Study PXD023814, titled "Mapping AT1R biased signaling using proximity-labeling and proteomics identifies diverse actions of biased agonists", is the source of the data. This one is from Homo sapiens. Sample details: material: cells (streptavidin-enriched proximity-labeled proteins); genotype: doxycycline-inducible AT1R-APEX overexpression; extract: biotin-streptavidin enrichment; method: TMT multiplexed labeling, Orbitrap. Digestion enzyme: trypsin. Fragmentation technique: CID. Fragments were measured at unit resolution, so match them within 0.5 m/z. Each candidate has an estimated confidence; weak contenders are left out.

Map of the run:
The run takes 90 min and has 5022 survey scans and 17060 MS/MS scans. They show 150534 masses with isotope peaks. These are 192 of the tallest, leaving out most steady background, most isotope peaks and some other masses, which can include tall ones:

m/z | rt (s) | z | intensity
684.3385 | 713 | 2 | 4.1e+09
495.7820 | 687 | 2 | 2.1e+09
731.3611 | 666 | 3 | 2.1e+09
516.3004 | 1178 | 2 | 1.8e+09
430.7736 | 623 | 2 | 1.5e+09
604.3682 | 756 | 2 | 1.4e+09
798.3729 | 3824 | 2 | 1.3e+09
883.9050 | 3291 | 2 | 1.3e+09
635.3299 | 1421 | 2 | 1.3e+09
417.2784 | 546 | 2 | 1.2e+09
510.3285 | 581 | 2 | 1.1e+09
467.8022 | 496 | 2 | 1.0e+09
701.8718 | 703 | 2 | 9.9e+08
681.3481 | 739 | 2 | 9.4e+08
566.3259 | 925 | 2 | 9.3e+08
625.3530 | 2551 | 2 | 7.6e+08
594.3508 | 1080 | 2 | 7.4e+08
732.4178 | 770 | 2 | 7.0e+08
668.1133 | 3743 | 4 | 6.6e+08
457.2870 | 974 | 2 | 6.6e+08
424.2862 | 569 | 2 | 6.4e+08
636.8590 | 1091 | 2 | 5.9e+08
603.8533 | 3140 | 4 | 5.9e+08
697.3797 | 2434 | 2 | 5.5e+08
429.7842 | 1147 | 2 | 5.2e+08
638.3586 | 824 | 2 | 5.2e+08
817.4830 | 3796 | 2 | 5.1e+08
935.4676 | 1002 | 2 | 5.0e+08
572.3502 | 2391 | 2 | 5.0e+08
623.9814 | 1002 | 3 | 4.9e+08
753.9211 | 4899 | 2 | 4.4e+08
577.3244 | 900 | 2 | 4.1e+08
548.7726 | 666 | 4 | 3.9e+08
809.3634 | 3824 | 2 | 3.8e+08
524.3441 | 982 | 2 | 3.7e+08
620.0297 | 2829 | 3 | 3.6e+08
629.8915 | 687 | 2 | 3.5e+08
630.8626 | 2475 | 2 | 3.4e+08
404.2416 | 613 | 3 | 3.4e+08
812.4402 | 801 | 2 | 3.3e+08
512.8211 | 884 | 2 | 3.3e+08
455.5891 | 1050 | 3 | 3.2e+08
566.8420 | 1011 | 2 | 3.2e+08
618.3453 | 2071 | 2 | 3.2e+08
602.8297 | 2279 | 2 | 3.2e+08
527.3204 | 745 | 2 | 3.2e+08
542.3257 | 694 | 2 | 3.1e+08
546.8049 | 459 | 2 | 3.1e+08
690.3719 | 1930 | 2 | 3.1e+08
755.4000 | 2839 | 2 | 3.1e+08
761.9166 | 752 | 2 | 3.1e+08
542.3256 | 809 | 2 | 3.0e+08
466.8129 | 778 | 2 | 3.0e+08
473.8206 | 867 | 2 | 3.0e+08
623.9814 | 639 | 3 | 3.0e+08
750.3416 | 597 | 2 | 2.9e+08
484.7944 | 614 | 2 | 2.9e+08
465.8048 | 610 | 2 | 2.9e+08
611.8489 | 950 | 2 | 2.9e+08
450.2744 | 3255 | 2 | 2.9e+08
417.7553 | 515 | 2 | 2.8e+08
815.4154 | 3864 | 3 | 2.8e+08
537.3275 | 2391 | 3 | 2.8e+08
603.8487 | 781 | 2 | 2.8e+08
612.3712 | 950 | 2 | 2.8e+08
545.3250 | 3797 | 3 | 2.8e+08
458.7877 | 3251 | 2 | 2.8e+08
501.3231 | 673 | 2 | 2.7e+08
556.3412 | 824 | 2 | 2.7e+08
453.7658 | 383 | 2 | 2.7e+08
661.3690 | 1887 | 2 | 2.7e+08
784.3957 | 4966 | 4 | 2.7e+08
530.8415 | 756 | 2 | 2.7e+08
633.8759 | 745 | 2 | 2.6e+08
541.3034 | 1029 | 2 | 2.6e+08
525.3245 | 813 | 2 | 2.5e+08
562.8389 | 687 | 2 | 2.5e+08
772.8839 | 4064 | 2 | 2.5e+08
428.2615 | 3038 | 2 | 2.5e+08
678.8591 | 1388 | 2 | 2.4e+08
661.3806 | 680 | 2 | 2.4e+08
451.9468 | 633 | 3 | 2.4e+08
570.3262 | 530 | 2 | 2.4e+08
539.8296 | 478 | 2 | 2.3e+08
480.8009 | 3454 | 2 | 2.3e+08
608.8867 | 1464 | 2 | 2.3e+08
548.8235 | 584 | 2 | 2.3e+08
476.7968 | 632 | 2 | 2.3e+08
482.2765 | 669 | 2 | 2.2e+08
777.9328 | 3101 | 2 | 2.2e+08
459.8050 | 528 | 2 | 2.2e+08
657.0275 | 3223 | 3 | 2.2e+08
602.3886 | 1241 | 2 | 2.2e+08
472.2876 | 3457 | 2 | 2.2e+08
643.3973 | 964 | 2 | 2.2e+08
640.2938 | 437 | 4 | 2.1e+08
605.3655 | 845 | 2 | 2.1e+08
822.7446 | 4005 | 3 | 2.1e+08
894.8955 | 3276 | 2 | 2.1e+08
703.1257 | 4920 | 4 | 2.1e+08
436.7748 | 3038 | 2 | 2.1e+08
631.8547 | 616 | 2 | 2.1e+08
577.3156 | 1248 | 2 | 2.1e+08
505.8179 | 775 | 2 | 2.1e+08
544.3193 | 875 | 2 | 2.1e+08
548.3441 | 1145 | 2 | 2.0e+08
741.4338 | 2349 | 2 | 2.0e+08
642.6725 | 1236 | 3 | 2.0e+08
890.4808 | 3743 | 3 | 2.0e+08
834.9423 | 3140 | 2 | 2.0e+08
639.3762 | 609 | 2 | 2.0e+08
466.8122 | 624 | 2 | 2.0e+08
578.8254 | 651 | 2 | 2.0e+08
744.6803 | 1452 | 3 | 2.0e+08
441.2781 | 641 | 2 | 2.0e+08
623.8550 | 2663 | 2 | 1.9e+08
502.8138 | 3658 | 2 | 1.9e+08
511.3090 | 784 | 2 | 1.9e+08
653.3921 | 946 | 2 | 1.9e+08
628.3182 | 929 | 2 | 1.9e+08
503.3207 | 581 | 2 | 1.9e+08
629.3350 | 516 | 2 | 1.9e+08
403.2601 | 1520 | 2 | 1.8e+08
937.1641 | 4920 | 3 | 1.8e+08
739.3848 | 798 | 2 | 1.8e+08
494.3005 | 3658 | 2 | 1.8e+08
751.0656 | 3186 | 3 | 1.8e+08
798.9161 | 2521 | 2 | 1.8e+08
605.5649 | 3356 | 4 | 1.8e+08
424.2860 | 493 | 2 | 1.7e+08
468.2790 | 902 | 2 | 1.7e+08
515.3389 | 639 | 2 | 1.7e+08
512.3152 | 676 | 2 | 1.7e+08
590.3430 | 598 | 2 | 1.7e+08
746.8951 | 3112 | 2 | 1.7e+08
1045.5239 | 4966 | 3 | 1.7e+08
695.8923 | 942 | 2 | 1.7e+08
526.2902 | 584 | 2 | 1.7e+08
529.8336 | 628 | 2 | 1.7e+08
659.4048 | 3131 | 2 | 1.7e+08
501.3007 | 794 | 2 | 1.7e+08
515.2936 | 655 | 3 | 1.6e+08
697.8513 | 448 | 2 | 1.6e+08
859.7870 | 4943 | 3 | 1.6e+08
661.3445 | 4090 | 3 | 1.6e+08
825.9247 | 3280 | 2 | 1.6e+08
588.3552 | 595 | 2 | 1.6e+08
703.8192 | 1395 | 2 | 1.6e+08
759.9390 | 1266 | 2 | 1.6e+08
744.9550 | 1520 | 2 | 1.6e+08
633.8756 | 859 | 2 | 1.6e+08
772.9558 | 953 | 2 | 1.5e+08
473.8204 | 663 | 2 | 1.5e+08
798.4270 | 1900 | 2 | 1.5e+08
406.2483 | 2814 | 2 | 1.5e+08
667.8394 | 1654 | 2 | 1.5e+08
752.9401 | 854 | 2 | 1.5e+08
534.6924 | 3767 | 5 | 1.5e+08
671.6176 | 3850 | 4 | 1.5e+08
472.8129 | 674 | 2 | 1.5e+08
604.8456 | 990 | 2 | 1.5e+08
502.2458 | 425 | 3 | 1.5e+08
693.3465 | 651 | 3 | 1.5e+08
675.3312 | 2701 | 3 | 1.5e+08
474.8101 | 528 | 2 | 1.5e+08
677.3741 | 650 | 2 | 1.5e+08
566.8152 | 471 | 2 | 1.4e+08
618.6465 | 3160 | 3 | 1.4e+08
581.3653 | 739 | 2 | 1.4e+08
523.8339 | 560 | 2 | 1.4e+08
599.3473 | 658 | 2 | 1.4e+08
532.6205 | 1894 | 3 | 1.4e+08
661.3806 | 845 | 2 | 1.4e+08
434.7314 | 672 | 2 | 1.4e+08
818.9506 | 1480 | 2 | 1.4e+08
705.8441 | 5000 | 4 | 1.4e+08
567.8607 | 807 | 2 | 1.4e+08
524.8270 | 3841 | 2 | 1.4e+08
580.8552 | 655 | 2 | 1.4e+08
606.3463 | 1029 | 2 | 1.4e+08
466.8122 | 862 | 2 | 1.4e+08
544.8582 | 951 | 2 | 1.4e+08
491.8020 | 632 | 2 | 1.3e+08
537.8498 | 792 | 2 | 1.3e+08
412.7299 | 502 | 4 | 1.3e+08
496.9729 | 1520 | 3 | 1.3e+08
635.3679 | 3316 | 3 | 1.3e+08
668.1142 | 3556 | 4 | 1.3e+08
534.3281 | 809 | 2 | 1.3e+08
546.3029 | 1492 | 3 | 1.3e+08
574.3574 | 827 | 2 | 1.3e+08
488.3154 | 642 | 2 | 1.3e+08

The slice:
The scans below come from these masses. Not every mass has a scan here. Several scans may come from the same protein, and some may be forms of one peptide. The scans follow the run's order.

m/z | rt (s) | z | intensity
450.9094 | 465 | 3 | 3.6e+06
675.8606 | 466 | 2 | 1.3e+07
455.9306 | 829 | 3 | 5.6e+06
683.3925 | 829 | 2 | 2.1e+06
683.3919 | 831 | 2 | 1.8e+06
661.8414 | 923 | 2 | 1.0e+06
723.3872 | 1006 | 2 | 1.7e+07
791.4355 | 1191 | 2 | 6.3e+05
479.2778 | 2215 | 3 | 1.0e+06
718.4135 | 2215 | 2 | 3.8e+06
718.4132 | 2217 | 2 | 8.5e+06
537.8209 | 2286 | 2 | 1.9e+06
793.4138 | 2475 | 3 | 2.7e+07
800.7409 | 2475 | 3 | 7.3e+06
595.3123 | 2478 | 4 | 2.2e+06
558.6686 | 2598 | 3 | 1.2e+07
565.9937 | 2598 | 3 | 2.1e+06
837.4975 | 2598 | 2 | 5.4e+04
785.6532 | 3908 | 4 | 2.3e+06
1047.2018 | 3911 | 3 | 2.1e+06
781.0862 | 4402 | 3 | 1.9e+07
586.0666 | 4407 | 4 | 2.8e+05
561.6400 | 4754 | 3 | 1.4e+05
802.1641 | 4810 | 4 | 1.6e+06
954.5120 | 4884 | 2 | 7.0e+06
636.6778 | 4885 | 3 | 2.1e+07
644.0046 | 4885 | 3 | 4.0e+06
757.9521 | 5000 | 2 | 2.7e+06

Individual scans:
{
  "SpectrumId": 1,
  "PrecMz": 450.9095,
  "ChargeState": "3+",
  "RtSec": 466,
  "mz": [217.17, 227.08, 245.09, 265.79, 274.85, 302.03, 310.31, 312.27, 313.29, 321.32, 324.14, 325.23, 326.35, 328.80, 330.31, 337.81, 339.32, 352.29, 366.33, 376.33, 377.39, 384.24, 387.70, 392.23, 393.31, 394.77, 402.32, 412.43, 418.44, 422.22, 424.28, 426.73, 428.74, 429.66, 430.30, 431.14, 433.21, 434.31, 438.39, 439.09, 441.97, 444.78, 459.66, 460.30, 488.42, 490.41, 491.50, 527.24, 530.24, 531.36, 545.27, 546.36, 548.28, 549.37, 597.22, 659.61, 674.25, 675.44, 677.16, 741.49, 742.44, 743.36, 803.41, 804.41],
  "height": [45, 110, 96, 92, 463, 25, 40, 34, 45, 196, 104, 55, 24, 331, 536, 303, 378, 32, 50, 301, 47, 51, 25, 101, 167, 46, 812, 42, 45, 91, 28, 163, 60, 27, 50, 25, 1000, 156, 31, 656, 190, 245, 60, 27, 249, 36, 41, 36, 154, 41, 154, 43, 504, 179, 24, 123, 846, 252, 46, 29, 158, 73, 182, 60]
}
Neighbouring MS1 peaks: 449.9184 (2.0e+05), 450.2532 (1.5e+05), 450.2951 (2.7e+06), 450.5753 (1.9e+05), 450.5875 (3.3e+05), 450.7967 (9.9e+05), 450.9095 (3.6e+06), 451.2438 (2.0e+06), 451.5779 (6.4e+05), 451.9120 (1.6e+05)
Hits: {"[+229.1629]-VDTEEDGK[+229.1629]": "very strong"}
From: A-kinase anchor protein 12 (AKAP12, Q02952)
Fragment assignments: y2 = 433.21 | b4 = 674.25 | b5 2+ = 402.32 | y3 = 548.28 | y3 2+ = 274.85 | y4 2+ = 339.32 | b4-H2O 2+ = 328.80 | b4 2+ = 337.81 | y1 = 376.33 | b4 M+1 = 675.44 | b7 2+ = 488.42 | b5 = 803.41 | y3 M+1 = 549.37 | b5-H2O 2+ = 393.31 | y2 M+1 = 434.31 | y3-H2O = 530.24 | b3 = 545.27 | b5 M+1 = 804.41 | y1 M+1 = 377.39 | b3 M+1 = 546.36 | y3-H2O M+1 = 531.36 | b3-H2O = 527.24

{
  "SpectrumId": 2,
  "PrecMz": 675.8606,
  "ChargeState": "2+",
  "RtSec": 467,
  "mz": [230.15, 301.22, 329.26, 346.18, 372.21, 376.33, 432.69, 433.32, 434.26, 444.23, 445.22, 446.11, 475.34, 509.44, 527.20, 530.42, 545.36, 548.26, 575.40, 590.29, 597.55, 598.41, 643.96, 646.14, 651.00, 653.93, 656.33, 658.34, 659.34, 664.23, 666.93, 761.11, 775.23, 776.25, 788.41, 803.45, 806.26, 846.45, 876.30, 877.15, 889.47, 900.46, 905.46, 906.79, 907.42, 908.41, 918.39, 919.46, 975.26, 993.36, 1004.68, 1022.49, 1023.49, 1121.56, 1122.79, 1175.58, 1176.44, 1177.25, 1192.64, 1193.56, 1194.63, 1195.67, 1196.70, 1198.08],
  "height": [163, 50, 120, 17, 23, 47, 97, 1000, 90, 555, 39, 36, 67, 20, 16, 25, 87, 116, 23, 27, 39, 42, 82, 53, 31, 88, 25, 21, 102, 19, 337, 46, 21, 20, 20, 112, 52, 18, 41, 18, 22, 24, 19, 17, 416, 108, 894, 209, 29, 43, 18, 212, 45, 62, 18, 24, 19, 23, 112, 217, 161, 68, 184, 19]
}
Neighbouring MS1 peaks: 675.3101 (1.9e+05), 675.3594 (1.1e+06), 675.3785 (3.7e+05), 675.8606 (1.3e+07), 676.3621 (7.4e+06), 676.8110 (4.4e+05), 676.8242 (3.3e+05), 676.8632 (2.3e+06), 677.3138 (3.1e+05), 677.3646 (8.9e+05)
Same neutral mass as scan 1, at another charge and at about the same time. Recurring here: that scan's b3, b5, y1, y2 and y3.
Hits: {"[+229.1629]-VDTEEDGK[+229.1629]": "very strong"}
From: A-kinase anchor protein 12 (AKAP12, Q02952)
Fragment assignments: y2 = 433.32 | b6 = 918.39 | b2 = 444.23 | y6 = 907.42 | prec-H2O 2+ = 666.93 | y7 = 1022.49 | b6 M+1 = 919.46 | b1 = 329.26 | y3 = 548.26 | b5 = 803.45 | y6 M+1 = 908.41 | y4-H2O = 659.34 | y2 M+1 = 434.26 | b3 = 545.36 | a1 = 301.22 | y1 = 376.33 | y7 M+1 = 1023.49 | b2 M+1 = 445.22 | y3-H2O = 530.42 | b4-H2O = 656.33 | b6-H2O = 900.46 | y6-H2O = 889.47 | y5-H2O = 788.41

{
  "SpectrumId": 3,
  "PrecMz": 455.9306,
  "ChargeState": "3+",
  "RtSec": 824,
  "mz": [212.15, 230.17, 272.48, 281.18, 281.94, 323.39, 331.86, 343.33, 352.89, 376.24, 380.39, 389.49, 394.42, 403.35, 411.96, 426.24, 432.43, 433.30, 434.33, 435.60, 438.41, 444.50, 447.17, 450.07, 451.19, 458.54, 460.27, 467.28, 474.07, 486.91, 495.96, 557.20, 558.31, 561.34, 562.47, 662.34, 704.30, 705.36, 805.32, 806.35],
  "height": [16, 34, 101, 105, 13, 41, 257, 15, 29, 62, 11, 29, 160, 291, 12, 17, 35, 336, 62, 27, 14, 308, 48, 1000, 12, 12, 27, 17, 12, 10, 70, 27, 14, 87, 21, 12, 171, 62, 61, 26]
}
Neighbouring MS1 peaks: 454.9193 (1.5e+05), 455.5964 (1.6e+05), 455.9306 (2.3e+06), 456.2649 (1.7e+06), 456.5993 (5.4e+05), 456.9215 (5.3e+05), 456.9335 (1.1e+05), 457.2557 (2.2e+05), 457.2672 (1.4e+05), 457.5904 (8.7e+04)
Hits: {"[+229.1629]-TEPFTQGK[+229.1629]": "very strong"}
From: A-kinase anchor protein 12 (AKAP12, Q02952)
Fragment assignments: prec-H2O 3+ = 450.07 | y2 = 433.30 | b5 2+ = 403.35 | y4 2+ = 331.86 | b4 = 704.30 | b5-H2O 2+ = 394.42 | y3 2+ = 281.18 | y3 = 561.34 | b7 2+ = 495.96 | b4 M+1 = 705.36 | y2 M+1 = 434.33 | y1 = 376.24 | b5 = 805.32 | b4 2+ = 352.89 | b3 = 557.20 | b2 = 460.27 | b5 M+1 = 806.35 | y3 M+1 = 562.47 | y4 = 662.34

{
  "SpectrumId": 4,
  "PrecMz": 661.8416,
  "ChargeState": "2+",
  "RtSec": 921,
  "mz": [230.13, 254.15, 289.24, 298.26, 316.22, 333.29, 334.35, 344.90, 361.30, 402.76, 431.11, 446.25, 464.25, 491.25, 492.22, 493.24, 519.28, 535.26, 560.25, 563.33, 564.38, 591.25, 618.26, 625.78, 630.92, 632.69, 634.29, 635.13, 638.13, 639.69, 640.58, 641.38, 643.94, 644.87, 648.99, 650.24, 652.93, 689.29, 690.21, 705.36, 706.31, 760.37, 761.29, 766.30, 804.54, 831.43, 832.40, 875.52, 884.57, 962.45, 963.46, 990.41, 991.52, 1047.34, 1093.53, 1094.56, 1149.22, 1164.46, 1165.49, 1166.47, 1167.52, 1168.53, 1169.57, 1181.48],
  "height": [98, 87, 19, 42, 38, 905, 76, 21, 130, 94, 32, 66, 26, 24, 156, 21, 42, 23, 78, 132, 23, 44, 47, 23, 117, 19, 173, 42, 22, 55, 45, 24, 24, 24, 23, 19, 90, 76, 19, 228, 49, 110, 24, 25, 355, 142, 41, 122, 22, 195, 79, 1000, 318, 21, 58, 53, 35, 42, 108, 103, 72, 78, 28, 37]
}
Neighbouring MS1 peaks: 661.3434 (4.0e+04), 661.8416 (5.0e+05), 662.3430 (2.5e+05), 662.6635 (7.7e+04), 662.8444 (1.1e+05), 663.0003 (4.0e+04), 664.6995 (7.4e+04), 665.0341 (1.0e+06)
Hits: {"[+229.1629]-MMAAAVADGTR": "very strong"}
From: A-kinase anchor protein 12 (AKAP12, Q02952)
Fragment assignments: b8 = 990.41 | a1 or y3 = 333.29 | b6 = 804.54 | b8 M+1 = 991.52 | b5 = 705.36 | y10 = 962.45 | b4 = 634.29 | b2 = 492.22 | y9 = 831.43 | b3 = 563.33 | b1 = 361.30 | b7 = 875.52 | y8 = 760.37 | prec-H2O 2+ = 652.93 | y10 M+1 = 963.46 | y7 = 689.29 | b5 M+1 = 706.31 | y6 = 618.26 | b4 M+1 = 635.13 | y5 = 519.28 | y9 M+1 = 832.40 | y3-NH3 = 316.22 | y4-NH3 = 431.11 | a2 = 464.25 | y8 M+1 = 761.29 | a3 = 535.26 | b3 M+1 = 564.38 | b2 M+1 = 493.24 | y7 M+1 = 690.21

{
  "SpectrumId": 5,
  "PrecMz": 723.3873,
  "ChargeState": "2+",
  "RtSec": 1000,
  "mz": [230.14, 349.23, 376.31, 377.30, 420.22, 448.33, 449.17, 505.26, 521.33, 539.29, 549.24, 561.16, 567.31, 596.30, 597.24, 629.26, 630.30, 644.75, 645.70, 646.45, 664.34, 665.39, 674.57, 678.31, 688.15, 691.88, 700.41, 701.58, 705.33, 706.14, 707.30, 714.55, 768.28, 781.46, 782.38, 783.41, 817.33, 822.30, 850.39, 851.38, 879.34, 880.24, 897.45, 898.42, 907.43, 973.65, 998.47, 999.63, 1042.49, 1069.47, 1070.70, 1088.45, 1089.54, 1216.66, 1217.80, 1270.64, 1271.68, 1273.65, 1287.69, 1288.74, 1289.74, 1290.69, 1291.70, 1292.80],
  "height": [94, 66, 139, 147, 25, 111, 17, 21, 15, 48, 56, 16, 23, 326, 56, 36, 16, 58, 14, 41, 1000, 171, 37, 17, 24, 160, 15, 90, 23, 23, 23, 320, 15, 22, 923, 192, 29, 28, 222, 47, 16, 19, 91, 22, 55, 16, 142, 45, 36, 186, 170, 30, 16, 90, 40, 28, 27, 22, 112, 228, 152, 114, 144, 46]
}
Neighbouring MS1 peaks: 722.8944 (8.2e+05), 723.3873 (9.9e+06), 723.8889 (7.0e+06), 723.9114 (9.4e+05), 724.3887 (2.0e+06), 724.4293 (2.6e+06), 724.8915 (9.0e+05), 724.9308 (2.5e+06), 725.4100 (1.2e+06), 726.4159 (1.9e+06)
Hits: {"[+229.1629]-FATDGEGYK[+229.1629]": "very strong"}
From: Spectrin beta chain, non-erythrocytic 1 (SPTBN1, Q01082)
Fragment assignments: b4 = 664.34 | y5 = 782.38 | y3 = 596.30 | prec-H2O 2+ = 714.55 | b6 = 850.39 | y5 M+1 = 783.41 | y8 = 1069.47 | b4 M+1 = 665.39 | b1 = 377.30 | y7 = 998.47 | y1 = 376.31 | b2 = 448.33 | y6 = 897.45 | a1 = 349.23 | b3 = 549.24 | y3 M+1 = 597.24 | b7 = 907.43 | y2 = 539.29 | b6 M+1 = 851.38 | y7 M+1 = 999.63 | b4-H2O = 646.45 | a8 = 1042.49 | a2 = 420.22 | y4-H2O = 707.30 | y6 M+1 = 898.42 | b2 M+1 = 449.17

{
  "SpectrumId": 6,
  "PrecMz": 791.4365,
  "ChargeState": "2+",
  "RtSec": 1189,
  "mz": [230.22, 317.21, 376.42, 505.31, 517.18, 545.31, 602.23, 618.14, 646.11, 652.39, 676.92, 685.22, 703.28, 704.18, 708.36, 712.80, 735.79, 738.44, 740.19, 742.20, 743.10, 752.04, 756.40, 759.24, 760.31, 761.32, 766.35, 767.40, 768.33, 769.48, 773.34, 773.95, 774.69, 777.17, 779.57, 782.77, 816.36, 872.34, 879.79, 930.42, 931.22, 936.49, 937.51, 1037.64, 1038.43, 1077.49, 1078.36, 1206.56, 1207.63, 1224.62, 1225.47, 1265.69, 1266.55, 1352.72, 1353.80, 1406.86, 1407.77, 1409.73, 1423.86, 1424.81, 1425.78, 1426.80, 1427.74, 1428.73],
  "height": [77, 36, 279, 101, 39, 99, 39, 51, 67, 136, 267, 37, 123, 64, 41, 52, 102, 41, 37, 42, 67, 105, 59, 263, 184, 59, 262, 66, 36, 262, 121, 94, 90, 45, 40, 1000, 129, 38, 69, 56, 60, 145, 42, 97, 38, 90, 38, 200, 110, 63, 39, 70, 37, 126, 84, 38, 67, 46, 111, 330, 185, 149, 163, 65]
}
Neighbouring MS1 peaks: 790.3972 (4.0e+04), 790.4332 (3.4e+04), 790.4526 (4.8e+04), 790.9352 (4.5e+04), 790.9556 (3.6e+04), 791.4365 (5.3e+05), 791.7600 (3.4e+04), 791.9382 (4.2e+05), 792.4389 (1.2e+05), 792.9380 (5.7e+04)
Hits: {"[+229.1629]-SGGNTGINFEK[+229.1629]": "very strong"}
From: ATP-dependent RNA helicase DDX3X (DDX3X, O00571) (or a close relative)
Fragment assignments: prec-H2O 2+ = 782.77 | y1 = 376.42 | y4 = 766.35 | b10 = 1206.56 | y6 = 936.49 | y3 = 652.39 | b7 = 816.36 | b6 = 703.28 | b10 M+1 = 1207.63 | y2 = 505.31 | b4 = 545.31 | y7 = 1037.64 | b9 = 1077.49 | y10 = 1265.69 | y4 M+1 = 767.40 | b6 M+1 = 704.18 | b8 = 930.42 | y6 M+1 = 937.51 | a4 = 517.18 | b9 M+1 = 1078.36 | y10 M+1 = 1266.55 | b1 = 317.21

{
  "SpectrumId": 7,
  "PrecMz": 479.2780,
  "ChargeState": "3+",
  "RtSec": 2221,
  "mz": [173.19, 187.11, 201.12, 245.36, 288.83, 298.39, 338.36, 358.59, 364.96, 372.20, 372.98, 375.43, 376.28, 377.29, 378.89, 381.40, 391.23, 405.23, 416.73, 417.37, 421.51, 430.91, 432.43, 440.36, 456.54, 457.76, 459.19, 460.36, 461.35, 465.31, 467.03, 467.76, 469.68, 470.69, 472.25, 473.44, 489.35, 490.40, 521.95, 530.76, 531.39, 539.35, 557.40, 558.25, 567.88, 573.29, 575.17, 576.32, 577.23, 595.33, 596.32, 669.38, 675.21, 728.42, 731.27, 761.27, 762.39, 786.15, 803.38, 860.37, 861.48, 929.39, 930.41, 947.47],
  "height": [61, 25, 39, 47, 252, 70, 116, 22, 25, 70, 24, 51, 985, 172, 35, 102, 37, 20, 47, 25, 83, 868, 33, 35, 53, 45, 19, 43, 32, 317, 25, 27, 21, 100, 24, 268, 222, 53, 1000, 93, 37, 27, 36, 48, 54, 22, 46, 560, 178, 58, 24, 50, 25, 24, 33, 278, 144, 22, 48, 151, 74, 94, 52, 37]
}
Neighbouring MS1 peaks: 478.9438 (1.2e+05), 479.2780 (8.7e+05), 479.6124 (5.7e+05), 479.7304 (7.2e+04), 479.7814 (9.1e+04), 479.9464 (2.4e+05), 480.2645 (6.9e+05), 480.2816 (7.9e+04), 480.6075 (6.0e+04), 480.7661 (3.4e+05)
Hits: {"[+229.1629]-EESWVSIK[+229.1629]": "very strong"}
From: A-kinase anchor protein 12 (AKAP12, Q02952)
Fragment assignments: b7-H2O 2+ = 521.95 | y1 = 376.28 | b5 2+ = 430.91 | y3 = 576.32 | b6-H2O 2+ = 465.31 | b4 = 761.27 | prec-H2O 3+ = 473.44 | y3 2+ = 288.83 | y2 = 489.35 | y3 M+1 = 577.23 | y1 M+1 = 377.29 | b5 = 860.37 | b4 M+1 = 762.39 | y4 2+ = 338.36 | b4 2+ = 381.40 | b6-H2O = 929.39 | y2 M+1 = 490.40 | b6-H2O M+1 = 930.41 | b3 = 575.17 | b6 = 947.47 | y7 2+ = 539.35 | y2-NH3 = 472.25

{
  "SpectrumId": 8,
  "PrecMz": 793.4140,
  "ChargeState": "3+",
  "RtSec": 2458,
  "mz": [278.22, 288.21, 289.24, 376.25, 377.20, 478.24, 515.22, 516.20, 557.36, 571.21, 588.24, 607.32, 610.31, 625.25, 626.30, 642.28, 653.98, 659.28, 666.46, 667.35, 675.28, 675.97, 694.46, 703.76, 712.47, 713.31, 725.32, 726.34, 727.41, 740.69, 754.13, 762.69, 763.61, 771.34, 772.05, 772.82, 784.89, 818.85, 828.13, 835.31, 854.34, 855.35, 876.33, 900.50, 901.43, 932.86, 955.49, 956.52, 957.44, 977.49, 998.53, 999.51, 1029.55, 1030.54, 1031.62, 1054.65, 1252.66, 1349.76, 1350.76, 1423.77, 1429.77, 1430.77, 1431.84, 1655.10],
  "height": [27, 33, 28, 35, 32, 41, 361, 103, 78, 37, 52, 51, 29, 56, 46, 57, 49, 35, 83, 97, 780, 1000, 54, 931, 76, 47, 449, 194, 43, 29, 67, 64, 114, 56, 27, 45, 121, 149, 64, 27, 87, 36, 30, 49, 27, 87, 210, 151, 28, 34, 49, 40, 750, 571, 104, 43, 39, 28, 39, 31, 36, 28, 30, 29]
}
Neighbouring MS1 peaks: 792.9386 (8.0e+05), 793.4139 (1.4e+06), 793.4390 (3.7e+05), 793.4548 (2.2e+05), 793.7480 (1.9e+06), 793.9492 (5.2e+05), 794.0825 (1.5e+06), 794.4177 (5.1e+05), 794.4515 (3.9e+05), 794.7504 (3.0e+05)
Hits: {"[+229.1629]-EVIAEEEPPTVTEPLPENR": "very strong"}
From: A-kinase anchor protein 12 (AKAP12, Q02952)
Fragment assignments: b11-H2O 2+ = 703.76 | y12 2+ = 675.28 | b7 = 1029.55 | b7 M+1 = 1030.54 | y6 = 725.32 | y4 = 515.22 | y8 = 955.49 | y6 M+1 = 726.34 | y8 M+1 = 956.52 | b13-H2O 2+ or b13-NH3 2+ = 818.85 | y4 M+1 = 516.20 | b15 2+ = 932.86 | y7 = 854.34 | y12-H2O 2+ = 666.46 | b11 2+ = 712.47 | b4 = 642.28 | b5 = 771.34 | b10-H2O 2+ = 653.98 | b6 = 900.50 | y9 = 1054.65 | y8 2+ = 478.24 | y11 = 1252.66 | b3 = 571.21 | y7 M+1 = 855.35 | b11 = 1423.77 | y5-H2O = 610.31 | y12 = 1349.76 | b6 M+1 = 901.43

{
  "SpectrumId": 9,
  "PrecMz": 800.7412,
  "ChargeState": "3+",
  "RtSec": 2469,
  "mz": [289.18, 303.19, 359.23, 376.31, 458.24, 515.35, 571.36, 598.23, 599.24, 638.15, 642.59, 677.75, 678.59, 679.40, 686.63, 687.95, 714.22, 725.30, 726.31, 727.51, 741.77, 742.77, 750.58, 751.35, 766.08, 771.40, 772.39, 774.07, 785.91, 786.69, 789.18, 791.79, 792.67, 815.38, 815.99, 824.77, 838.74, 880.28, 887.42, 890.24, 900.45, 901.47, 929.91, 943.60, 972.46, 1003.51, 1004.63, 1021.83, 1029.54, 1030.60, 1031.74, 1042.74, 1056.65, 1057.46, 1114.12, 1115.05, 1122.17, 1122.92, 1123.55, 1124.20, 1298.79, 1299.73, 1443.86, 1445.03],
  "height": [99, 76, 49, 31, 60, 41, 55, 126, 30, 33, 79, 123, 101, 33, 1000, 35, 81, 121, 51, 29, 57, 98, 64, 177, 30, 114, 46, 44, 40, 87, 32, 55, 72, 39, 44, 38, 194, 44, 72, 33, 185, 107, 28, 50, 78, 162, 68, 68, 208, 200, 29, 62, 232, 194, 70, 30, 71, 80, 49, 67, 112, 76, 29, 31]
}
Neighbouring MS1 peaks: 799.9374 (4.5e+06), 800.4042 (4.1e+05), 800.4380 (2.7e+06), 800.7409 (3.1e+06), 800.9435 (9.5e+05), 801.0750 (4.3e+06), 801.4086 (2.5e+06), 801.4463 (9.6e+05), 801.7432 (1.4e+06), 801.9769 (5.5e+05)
Relative to scan 8, this peptide measures about 21.98 Da heavier. Recurring here: that scan's b3, b5, b6, b7 and y6. Shifted by that mass, divided by the ion's charge: that scan's b15 2+ to 943.60, y12 2+ to 686.63.
Hits: {"[+229.1629]-EVIAEEEPPTVTEPLPENR, carrying a sodium ion in place of a proton (+21.982 Da) at an undetermined site": "strong"}
From: A-kinase anchor protein 12 (AKAP12, Q02952)
Fragment assignments: y12 2+ = 686.63 | b17 2+ = 1056.65 | b7 = 1029.54 | b13 2+ = 838.74 | b6 = 900.45 | y13 2+ = 751.35 | y12-NH3 2+ or y12-H2O 2+ = 677.75 | y6 = 725.30 | b5 = 771.40 | b6 M+1 = 901.47 | y2 = 289.18 | b2 = 458.24 | b3 = 571.36 | y6 M+1 = 726.31 | b15 2+ = 943.60 | b1 = 359.23 | b5 M+1 = 772.39 | y14 2+ = 815.38

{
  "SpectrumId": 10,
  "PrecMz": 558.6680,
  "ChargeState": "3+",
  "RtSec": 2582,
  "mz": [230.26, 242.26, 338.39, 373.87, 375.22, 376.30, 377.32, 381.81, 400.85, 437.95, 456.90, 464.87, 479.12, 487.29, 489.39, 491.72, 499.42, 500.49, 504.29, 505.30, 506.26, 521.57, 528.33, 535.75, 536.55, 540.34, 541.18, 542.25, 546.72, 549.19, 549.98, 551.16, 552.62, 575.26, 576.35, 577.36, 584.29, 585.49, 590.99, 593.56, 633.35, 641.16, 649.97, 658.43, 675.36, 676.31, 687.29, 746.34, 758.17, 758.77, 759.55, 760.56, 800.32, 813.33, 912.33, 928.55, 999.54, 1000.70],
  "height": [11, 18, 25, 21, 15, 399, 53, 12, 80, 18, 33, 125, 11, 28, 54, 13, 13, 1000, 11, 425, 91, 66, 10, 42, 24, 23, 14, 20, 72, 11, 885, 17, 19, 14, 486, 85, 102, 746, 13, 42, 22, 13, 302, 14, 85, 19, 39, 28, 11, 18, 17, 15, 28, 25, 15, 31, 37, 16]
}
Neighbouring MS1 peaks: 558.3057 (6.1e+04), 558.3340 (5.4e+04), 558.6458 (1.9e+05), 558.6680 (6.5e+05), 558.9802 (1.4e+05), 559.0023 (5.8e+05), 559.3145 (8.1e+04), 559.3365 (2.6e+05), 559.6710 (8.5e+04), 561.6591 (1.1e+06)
Hits: {"[+229.1629]-TQEVLQAVAEK[+229.1629]": "very strong"}
From: A-kinase anchor protein 12 (AKAP12, Q02952)
Fragment assignments: b7 2+ = 500.49 | b8 2+ = 549.98 | b9 2+ = 585.49 | y3 = 576.35 | y2 = 505.30 | y1 = 376.30 | b10 2+ = 649.97 | b6 2+ = 464.87 | y2 M+1 = 506.26 | y4 = 675.36 | y3 M+1 = 577.36 | b5 2+ = 400.85 | y1 M+1 = 377.32 | b4 = 687.29 | b7 = 999.54 | b6 = 928.55 | b5 = 800.32 | y2-H2O = 487.29 | y5 = 746.34 | y4 2+ = 338.39 | y5 2+ = 373.87 | y4 M+1 = 676.31 | b7 M+1 = 1000.70

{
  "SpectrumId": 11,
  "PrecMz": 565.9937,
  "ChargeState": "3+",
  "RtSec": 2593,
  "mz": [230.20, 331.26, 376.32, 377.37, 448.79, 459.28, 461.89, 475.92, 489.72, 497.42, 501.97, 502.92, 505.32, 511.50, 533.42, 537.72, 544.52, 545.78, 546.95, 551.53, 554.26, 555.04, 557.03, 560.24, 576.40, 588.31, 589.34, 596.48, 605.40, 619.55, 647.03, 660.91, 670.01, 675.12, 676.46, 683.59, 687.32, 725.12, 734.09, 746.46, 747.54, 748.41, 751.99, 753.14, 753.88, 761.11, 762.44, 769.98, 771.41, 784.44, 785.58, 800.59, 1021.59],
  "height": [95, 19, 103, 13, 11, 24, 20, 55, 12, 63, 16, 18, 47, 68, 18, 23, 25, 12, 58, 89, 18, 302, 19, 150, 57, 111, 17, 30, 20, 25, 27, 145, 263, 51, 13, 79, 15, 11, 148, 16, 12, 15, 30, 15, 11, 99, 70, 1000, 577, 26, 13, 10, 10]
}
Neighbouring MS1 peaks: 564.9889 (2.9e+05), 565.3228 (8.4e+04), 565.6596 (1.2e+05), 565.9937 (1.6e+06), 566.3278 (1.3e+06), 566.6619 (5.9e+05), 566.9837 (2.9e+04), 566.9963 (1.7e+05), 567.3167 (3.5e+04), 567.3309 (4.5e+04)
Hits: no reliable match

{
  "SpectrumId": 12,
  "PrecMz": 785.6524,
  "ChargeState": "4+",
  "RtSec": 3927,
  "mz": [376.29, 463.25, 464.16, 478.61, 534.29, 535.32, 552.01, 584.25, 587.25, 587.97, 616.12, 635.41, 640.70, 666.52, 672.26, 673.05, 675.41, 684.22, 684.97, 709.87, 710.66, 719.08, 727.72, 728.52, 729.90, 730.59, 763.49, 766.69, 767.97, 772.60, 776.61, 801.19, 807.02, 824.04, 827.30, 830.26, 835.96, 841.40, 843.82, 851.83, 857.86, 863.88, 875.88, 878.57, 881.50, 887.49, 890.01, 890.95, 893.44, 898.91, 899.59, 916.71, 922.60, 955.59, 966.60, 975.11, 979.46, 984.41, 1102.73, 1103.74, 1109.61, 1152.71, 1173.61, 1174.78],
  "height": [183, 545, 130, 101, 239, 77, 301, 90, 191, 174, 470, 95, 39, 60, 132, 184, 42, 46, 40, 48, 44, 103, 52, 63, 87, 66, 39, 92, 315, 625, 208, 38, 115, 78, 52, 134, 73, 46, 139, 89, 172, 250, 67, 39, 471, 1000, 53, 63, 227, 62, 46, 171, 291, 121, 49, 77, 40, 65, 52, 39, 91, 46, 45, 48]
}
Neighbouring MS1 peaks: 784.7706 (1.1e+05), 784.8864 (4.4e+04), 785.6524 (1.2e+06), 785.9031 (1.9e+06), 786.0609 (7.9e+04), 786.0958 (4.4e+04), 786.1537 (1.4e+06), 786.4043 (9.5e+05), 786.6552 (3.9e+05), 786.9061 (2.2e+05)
Hits: {"[+229.1629]-ALGLDQQFAGLDLNSSDNQSGGSTASK[+229.1629]": "very strong"}
From: ATP-dependent RNA helicase DDX3X (DDX3X, O00571)
Fragment assignments: y2 = 463.25 | b10 2+ = 616.12 | b8 2+ = 552.01 | y3 = 534.29 | y1 = 376.29 | b14 2+ = 843.82 | y2 M+1 = 464.16 | b7 or y17 2+ = 955.59 | y4 = 635.41 | b4 = 584.25 | b12 2+ = 729.90 | y3 M+1 = 535.32 | y16 2+ = 898.91 | b8 = 1102.73 | b20 2+ = 1152.71 | y15 2+ = 841.40 | b9 = 1173.61 | b8 M+1 = 1103.74

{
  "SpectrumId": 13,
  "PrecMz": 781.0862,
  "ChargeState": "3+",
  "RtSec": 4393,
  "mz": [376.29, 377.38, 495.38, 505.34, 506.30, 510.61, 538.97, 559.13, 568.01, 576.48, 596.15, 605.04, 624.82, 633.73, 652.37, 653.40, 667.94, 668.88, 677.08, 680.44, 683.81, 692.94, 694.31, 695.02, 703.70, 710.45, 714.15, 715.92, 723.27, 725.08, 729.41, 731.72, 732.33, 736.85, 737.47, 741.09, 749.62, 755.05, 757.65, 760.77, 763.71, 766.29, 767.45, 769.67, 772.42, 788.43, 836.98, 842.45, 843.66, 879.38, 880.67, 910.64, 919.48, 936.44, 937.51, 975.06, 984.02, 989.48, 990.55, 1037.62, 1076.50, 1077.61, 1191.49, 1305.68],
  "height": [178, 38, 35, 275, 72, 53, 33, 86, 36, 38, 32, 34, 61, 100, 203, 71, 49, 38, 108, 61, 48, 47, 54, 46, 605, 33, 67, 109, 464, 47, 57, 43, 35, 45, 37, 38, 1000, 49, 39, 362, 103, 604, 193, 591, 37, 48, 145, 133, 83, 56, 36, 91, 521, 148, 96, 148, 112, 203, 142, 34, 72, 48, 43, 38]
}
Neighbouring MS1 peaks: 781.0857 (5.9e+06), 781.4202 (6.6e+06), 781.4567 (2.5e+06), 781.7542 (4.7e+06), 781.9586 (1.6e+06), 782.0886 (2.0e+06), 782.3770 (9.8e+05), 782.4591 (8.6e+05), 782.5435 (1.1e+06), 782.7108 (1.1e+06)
Compared with scan 6, this peptide measures about 759.38 Da heavier. Shared peaks include that scan's y1, y2, y3, y4, y6 and y7. Shifted by that mass: scan 6's b1 to 1076.50 (b7 here).
Hits: {"[+229.1629]-LEQELFSGGNTGINFEK[+229.1629]": "very strong"}
From: ATP-dependent RNA helicase DDX3X (DDX3X, O00571) (or a close relative)
Fragment assignments: b11 2+ = 703.70 | y4 = 766.29 | y2 = 505.34 | y3 = 652.37 | b6 = 989.48 | y4 M+1 = 767.45 | y1 = 376.29 | y6 = 936.44 | b6 M+1 = 990.55 | b5 = 842.45 | y11 2+ = 677.08 | y10 2+ = 633.73 | y6 M+1 = 937.51 | b7 = 1076.50 | y2 M+1 = 506.30 | y3 M+1 = 653.40 | b4 = 729.41 | y5 = 879.38 | b11-H2O 2+ = 694.31 | b7 M+1 = 1077.61 | b13 2+ = 788.43 | y8 2+ = 576.48 | y1 M+1 = 377.38 | y9 2+ = 605.04 | y7 = 1037.62

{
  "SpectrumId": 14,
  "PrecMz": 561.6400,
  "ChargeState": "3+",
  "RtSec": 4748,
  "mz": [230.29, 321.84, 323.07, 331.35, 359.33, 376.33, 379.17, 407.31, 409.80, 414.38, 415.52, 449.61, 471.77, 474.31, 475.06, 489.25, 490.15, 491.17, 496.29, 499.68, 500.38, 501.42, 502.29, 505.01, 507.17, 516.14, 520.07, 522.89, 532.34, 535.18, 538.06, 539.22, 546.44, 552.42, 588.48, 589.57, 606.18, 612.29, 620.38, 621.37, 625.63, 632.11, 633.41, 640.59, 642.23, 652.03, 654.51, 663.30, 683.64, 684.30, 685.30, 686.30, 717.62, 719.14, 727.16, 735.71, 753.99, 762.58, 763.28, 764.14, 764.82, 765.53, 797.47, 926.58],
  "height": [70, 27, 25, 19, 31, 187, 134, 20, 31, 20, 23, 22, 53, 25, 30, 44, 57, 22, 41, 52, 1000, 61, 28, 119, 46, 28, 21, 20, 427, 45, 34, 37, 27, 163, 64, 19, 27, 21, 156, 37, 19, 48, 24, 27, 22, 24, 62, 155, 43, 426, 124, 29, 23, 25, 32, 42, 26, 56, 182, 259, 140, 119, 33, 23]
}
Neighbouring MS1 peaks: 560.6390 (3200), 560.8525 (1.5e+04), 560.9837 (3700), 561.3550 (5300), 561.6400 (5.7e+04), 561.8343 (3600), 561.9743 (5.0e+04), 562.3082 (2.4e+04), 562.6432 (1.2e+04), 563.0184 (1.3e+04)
Hits: {"[+229.1629]-ELPDLEDLMK[+229.1629] plus a sodium ion in place of a proton (+21.982 Da), site not determined": "strong"}
From: Glyoxalase domain-containing protein 4 (GLOD4, Q9HC38)
Fragment assignments: y6 2+ = 500.38 | b7 2+ = 532.34 | b4 = 684.30 | y1 = 376.33 | y3 = 620.38 | y9 2+ = 663.30 | y4 2+ = 379.17 | b4 M+1 = 685.30 | y2 = 507.17 | y3 M+1 = 621.37 | b5 = 797.47 | b6 = 926.58

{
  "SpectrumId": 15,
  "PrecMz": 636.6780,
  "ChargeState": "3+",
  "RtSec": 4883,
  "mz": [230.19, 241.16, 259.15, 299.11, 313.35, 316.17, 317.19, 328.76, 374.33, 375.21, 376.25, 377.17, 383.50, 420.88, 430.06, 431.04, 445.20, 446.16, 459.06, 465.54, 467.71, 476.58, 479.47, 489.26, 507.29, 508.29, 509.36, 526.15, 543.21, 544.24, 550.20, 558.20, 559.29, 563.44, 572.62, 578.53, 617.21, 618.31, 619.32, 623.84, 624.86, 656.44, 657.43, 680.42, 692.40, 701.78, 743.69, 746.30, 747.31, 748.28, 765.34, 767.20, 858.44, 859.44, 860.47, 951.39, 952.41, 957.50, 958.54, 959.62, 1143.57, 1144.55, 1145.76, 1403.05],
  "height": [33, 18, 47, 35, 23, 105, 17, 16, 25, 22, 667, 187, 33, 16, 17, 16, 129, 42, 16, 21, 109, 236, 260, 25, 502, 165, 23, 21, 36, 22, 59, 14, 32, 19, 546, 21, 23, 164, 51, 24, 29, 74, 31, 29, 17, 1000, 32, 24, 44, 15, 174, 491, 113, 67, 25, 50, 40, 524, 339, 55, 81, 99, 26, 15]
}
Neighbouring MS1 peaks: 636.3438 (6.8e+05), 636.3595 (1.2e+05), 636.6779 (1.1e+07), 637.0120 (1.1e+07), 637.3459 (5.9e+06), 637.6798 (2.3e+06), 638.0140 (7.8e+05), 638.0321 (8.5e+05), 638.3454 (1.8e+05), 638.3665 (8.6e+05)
Hits: {"[+229.1629]-LAEISDVWEEMK[+229.1629]": "very strong"}
From: Spectrin beta chain, non-erythrocytic 1 (SPTBN1, Q01082)
Fragment assignments: b10 2+ = 701.78 | y1 = 376.25 | b8 2+ = 572.62 | b7 = 957.50 | y2 = 507.29 | b11 2+ = 767.20 | b7 M+1 = 958.54 | b7 2+ = 479.47 | y5 2+ = 476.58 | y1 M+1 = 377.17 | y4 = 765.34 | y2 M+1 = 508.29 | b6 = 858.44 | b8 = 1143.57 | b4 = 656.44 | b6 M+1 = 859.44 | y5 = 951.39 | y4-H2O = 747.31 | b3 = 543.21 | b4 M+1 = 657.43 | y2-H2O = 489.26 | y4-H2O M+1 = 748.28

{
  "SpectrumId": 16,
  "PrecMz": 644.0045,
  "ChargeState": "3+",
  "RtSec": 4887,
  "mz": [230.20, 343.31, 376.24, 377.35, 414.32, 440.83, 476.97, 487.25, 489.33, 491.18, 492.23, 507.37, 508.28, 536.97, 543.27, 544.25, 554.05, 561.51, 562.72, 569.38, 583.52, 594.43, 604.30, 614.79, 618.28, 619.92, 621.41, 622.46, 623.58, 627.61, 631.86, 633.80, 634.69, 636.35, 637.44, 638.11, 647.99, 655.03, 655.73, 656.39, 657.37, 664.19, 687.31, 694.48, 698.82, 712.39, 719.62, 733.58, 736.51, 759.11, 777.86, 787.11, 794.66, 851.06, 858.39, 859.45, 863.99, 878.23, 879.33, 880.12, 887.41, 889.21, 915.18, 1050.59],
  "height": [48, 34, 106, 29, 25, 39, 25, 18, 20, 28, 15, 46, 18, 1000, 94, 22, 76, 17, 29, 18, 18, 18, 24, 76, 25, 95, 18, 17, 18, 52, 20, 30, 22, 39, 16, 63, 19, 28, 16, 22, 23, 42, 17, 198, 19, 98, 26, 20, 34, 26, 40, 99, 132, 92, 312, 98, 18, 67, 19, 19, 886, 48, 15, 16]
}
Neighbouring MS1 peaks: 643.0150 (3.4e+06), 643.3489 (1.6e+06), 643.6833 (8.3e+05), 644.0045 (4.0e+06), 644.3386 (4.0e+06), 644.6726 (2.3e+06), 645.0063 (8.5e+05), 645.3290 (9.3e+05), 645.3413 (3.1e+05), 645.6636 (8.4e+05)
Hits: unidentified

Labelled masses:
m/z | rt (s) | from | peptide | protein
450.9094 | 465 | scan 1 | [+229.1629]-VDTEEDGK[+229.1629] | AKAP12
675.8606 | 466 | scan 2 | [+229.1629]-VDTEEDGK[+229.1629] | AKAP12
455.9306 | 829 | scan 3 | [+229.1629]-TEPFTQGK[+229.1629] | AKAP12
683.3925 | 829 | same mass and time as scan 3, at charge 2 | [+229.1629]-TEPFTQGK[+229.1629] | AKAP12
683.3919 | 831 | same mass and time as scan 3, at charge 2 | [+229.1629]-TEPFTQGK[+229.1629] | AKAP12
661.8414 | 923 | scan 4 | [+229.1629]-MMAAAVADGTR | AKAP12
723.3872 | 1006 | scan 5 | [+229.1629]-FATDGEGYK[+229.1629] | SPTBN1
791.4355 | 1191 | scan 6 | [+229.1629]-SGGNTGINFEK[+229.1629] | DDX3X (or a close relative)
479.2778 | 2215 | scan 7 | [+229.1629]-EESWVSIK[+229.1629] | AKAP12
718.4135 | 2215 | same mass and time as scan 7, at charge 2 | [+229.1629]-EESWVSIK[+229.1629] | AKAP12
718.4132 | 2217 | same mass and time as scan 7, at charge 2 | [+229.1629]-EESWVSIK[+229.1629] | AKAP12
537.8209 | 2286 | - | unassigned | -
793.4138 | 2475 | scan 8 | [+229.1629]-EVIAEEEPPTVTEPLPENR | AKAP12
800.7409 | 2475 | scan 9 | [+229.1629]-EVIAEEEPPTVTEPLPENR with a sodium ion in place of a proton (+21.982 Da) (unlocalised) | AKAP12
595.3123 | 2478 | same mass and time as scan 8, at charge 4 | [+229.1629]-EVIAEEEPPTVTEPLPENR | AKAP12
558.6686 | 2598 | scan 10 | [+229.1629]-TQEVLQAVAEK[+229.1629] | AKAP12
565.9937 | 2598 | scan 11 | unassigned | -
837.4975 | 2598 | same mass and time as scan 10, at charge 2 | [+229.1629]-TQEVLQAVAEK[+229.1629] | AKAP12
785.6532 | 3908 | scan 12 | [+229.1629]-ALGLDQQFAGLDLNSSDNQSGGSTASK[+229.1629] | DDX3X
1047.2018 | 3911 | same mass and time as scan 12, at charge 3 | [+229.1629]-ALGLDQQFAGLDLNSSDNQSGGSTASK[+229.1629] | DDX3X
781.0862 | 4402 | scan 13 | [+229.1629]-LEQELFSGGNTGINFEK[+229.1629] | DDX3X (or a close relative)
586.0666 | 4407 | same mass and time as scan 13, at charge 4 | [+229.1629]-LEQELFSGGNTGINFEK[+229.1629] | DDX3X (or a close relative)
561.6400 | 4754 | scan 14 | [+229.1629]-ELPDLEDLMK[+229.1629] and a sodium ion in place of a proton (+21.982 Da), position not fixed by the fragments | GLOD4
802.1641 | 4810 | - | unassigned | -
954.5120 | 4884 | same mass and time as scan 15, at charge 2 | [+229.1629]-LAEISDVWEEMK[+229.1629] | SPTBN1
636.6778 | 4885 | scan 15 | [+229.1629]-LAEISDVWEEMK[+229.1629] | SPTBN1
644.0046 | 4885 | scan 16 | unassigned | -
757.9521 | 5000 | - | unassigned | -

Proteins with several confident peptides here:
- Scans 1, 2, 3, 4, 7, 8, 9 and 10: 6 peptides of A-kinase anchor protein 12 (AKAP12, Q02952). These scans cover residues 335-342, 801-808, 891-901, 940-958, 1039-1049 and 1103-1110 of its 1782 residues.
- Scans 5 and 15: 2 peptides of Spectrin beta chain, non-erythrocytic 1 (SPTBN1, Q01082). These scans cover residues 594-602 and 1037-1048 of its 2364 residues.
- Scans 6, 12 and 13: 3 peptides of ATP-dependent RNA helicase DDX3X (DDX3X, O00571). These scans cover residues 9-35 and 146-162 of its 662 residues. 2 of the peptides could also come from a close relative.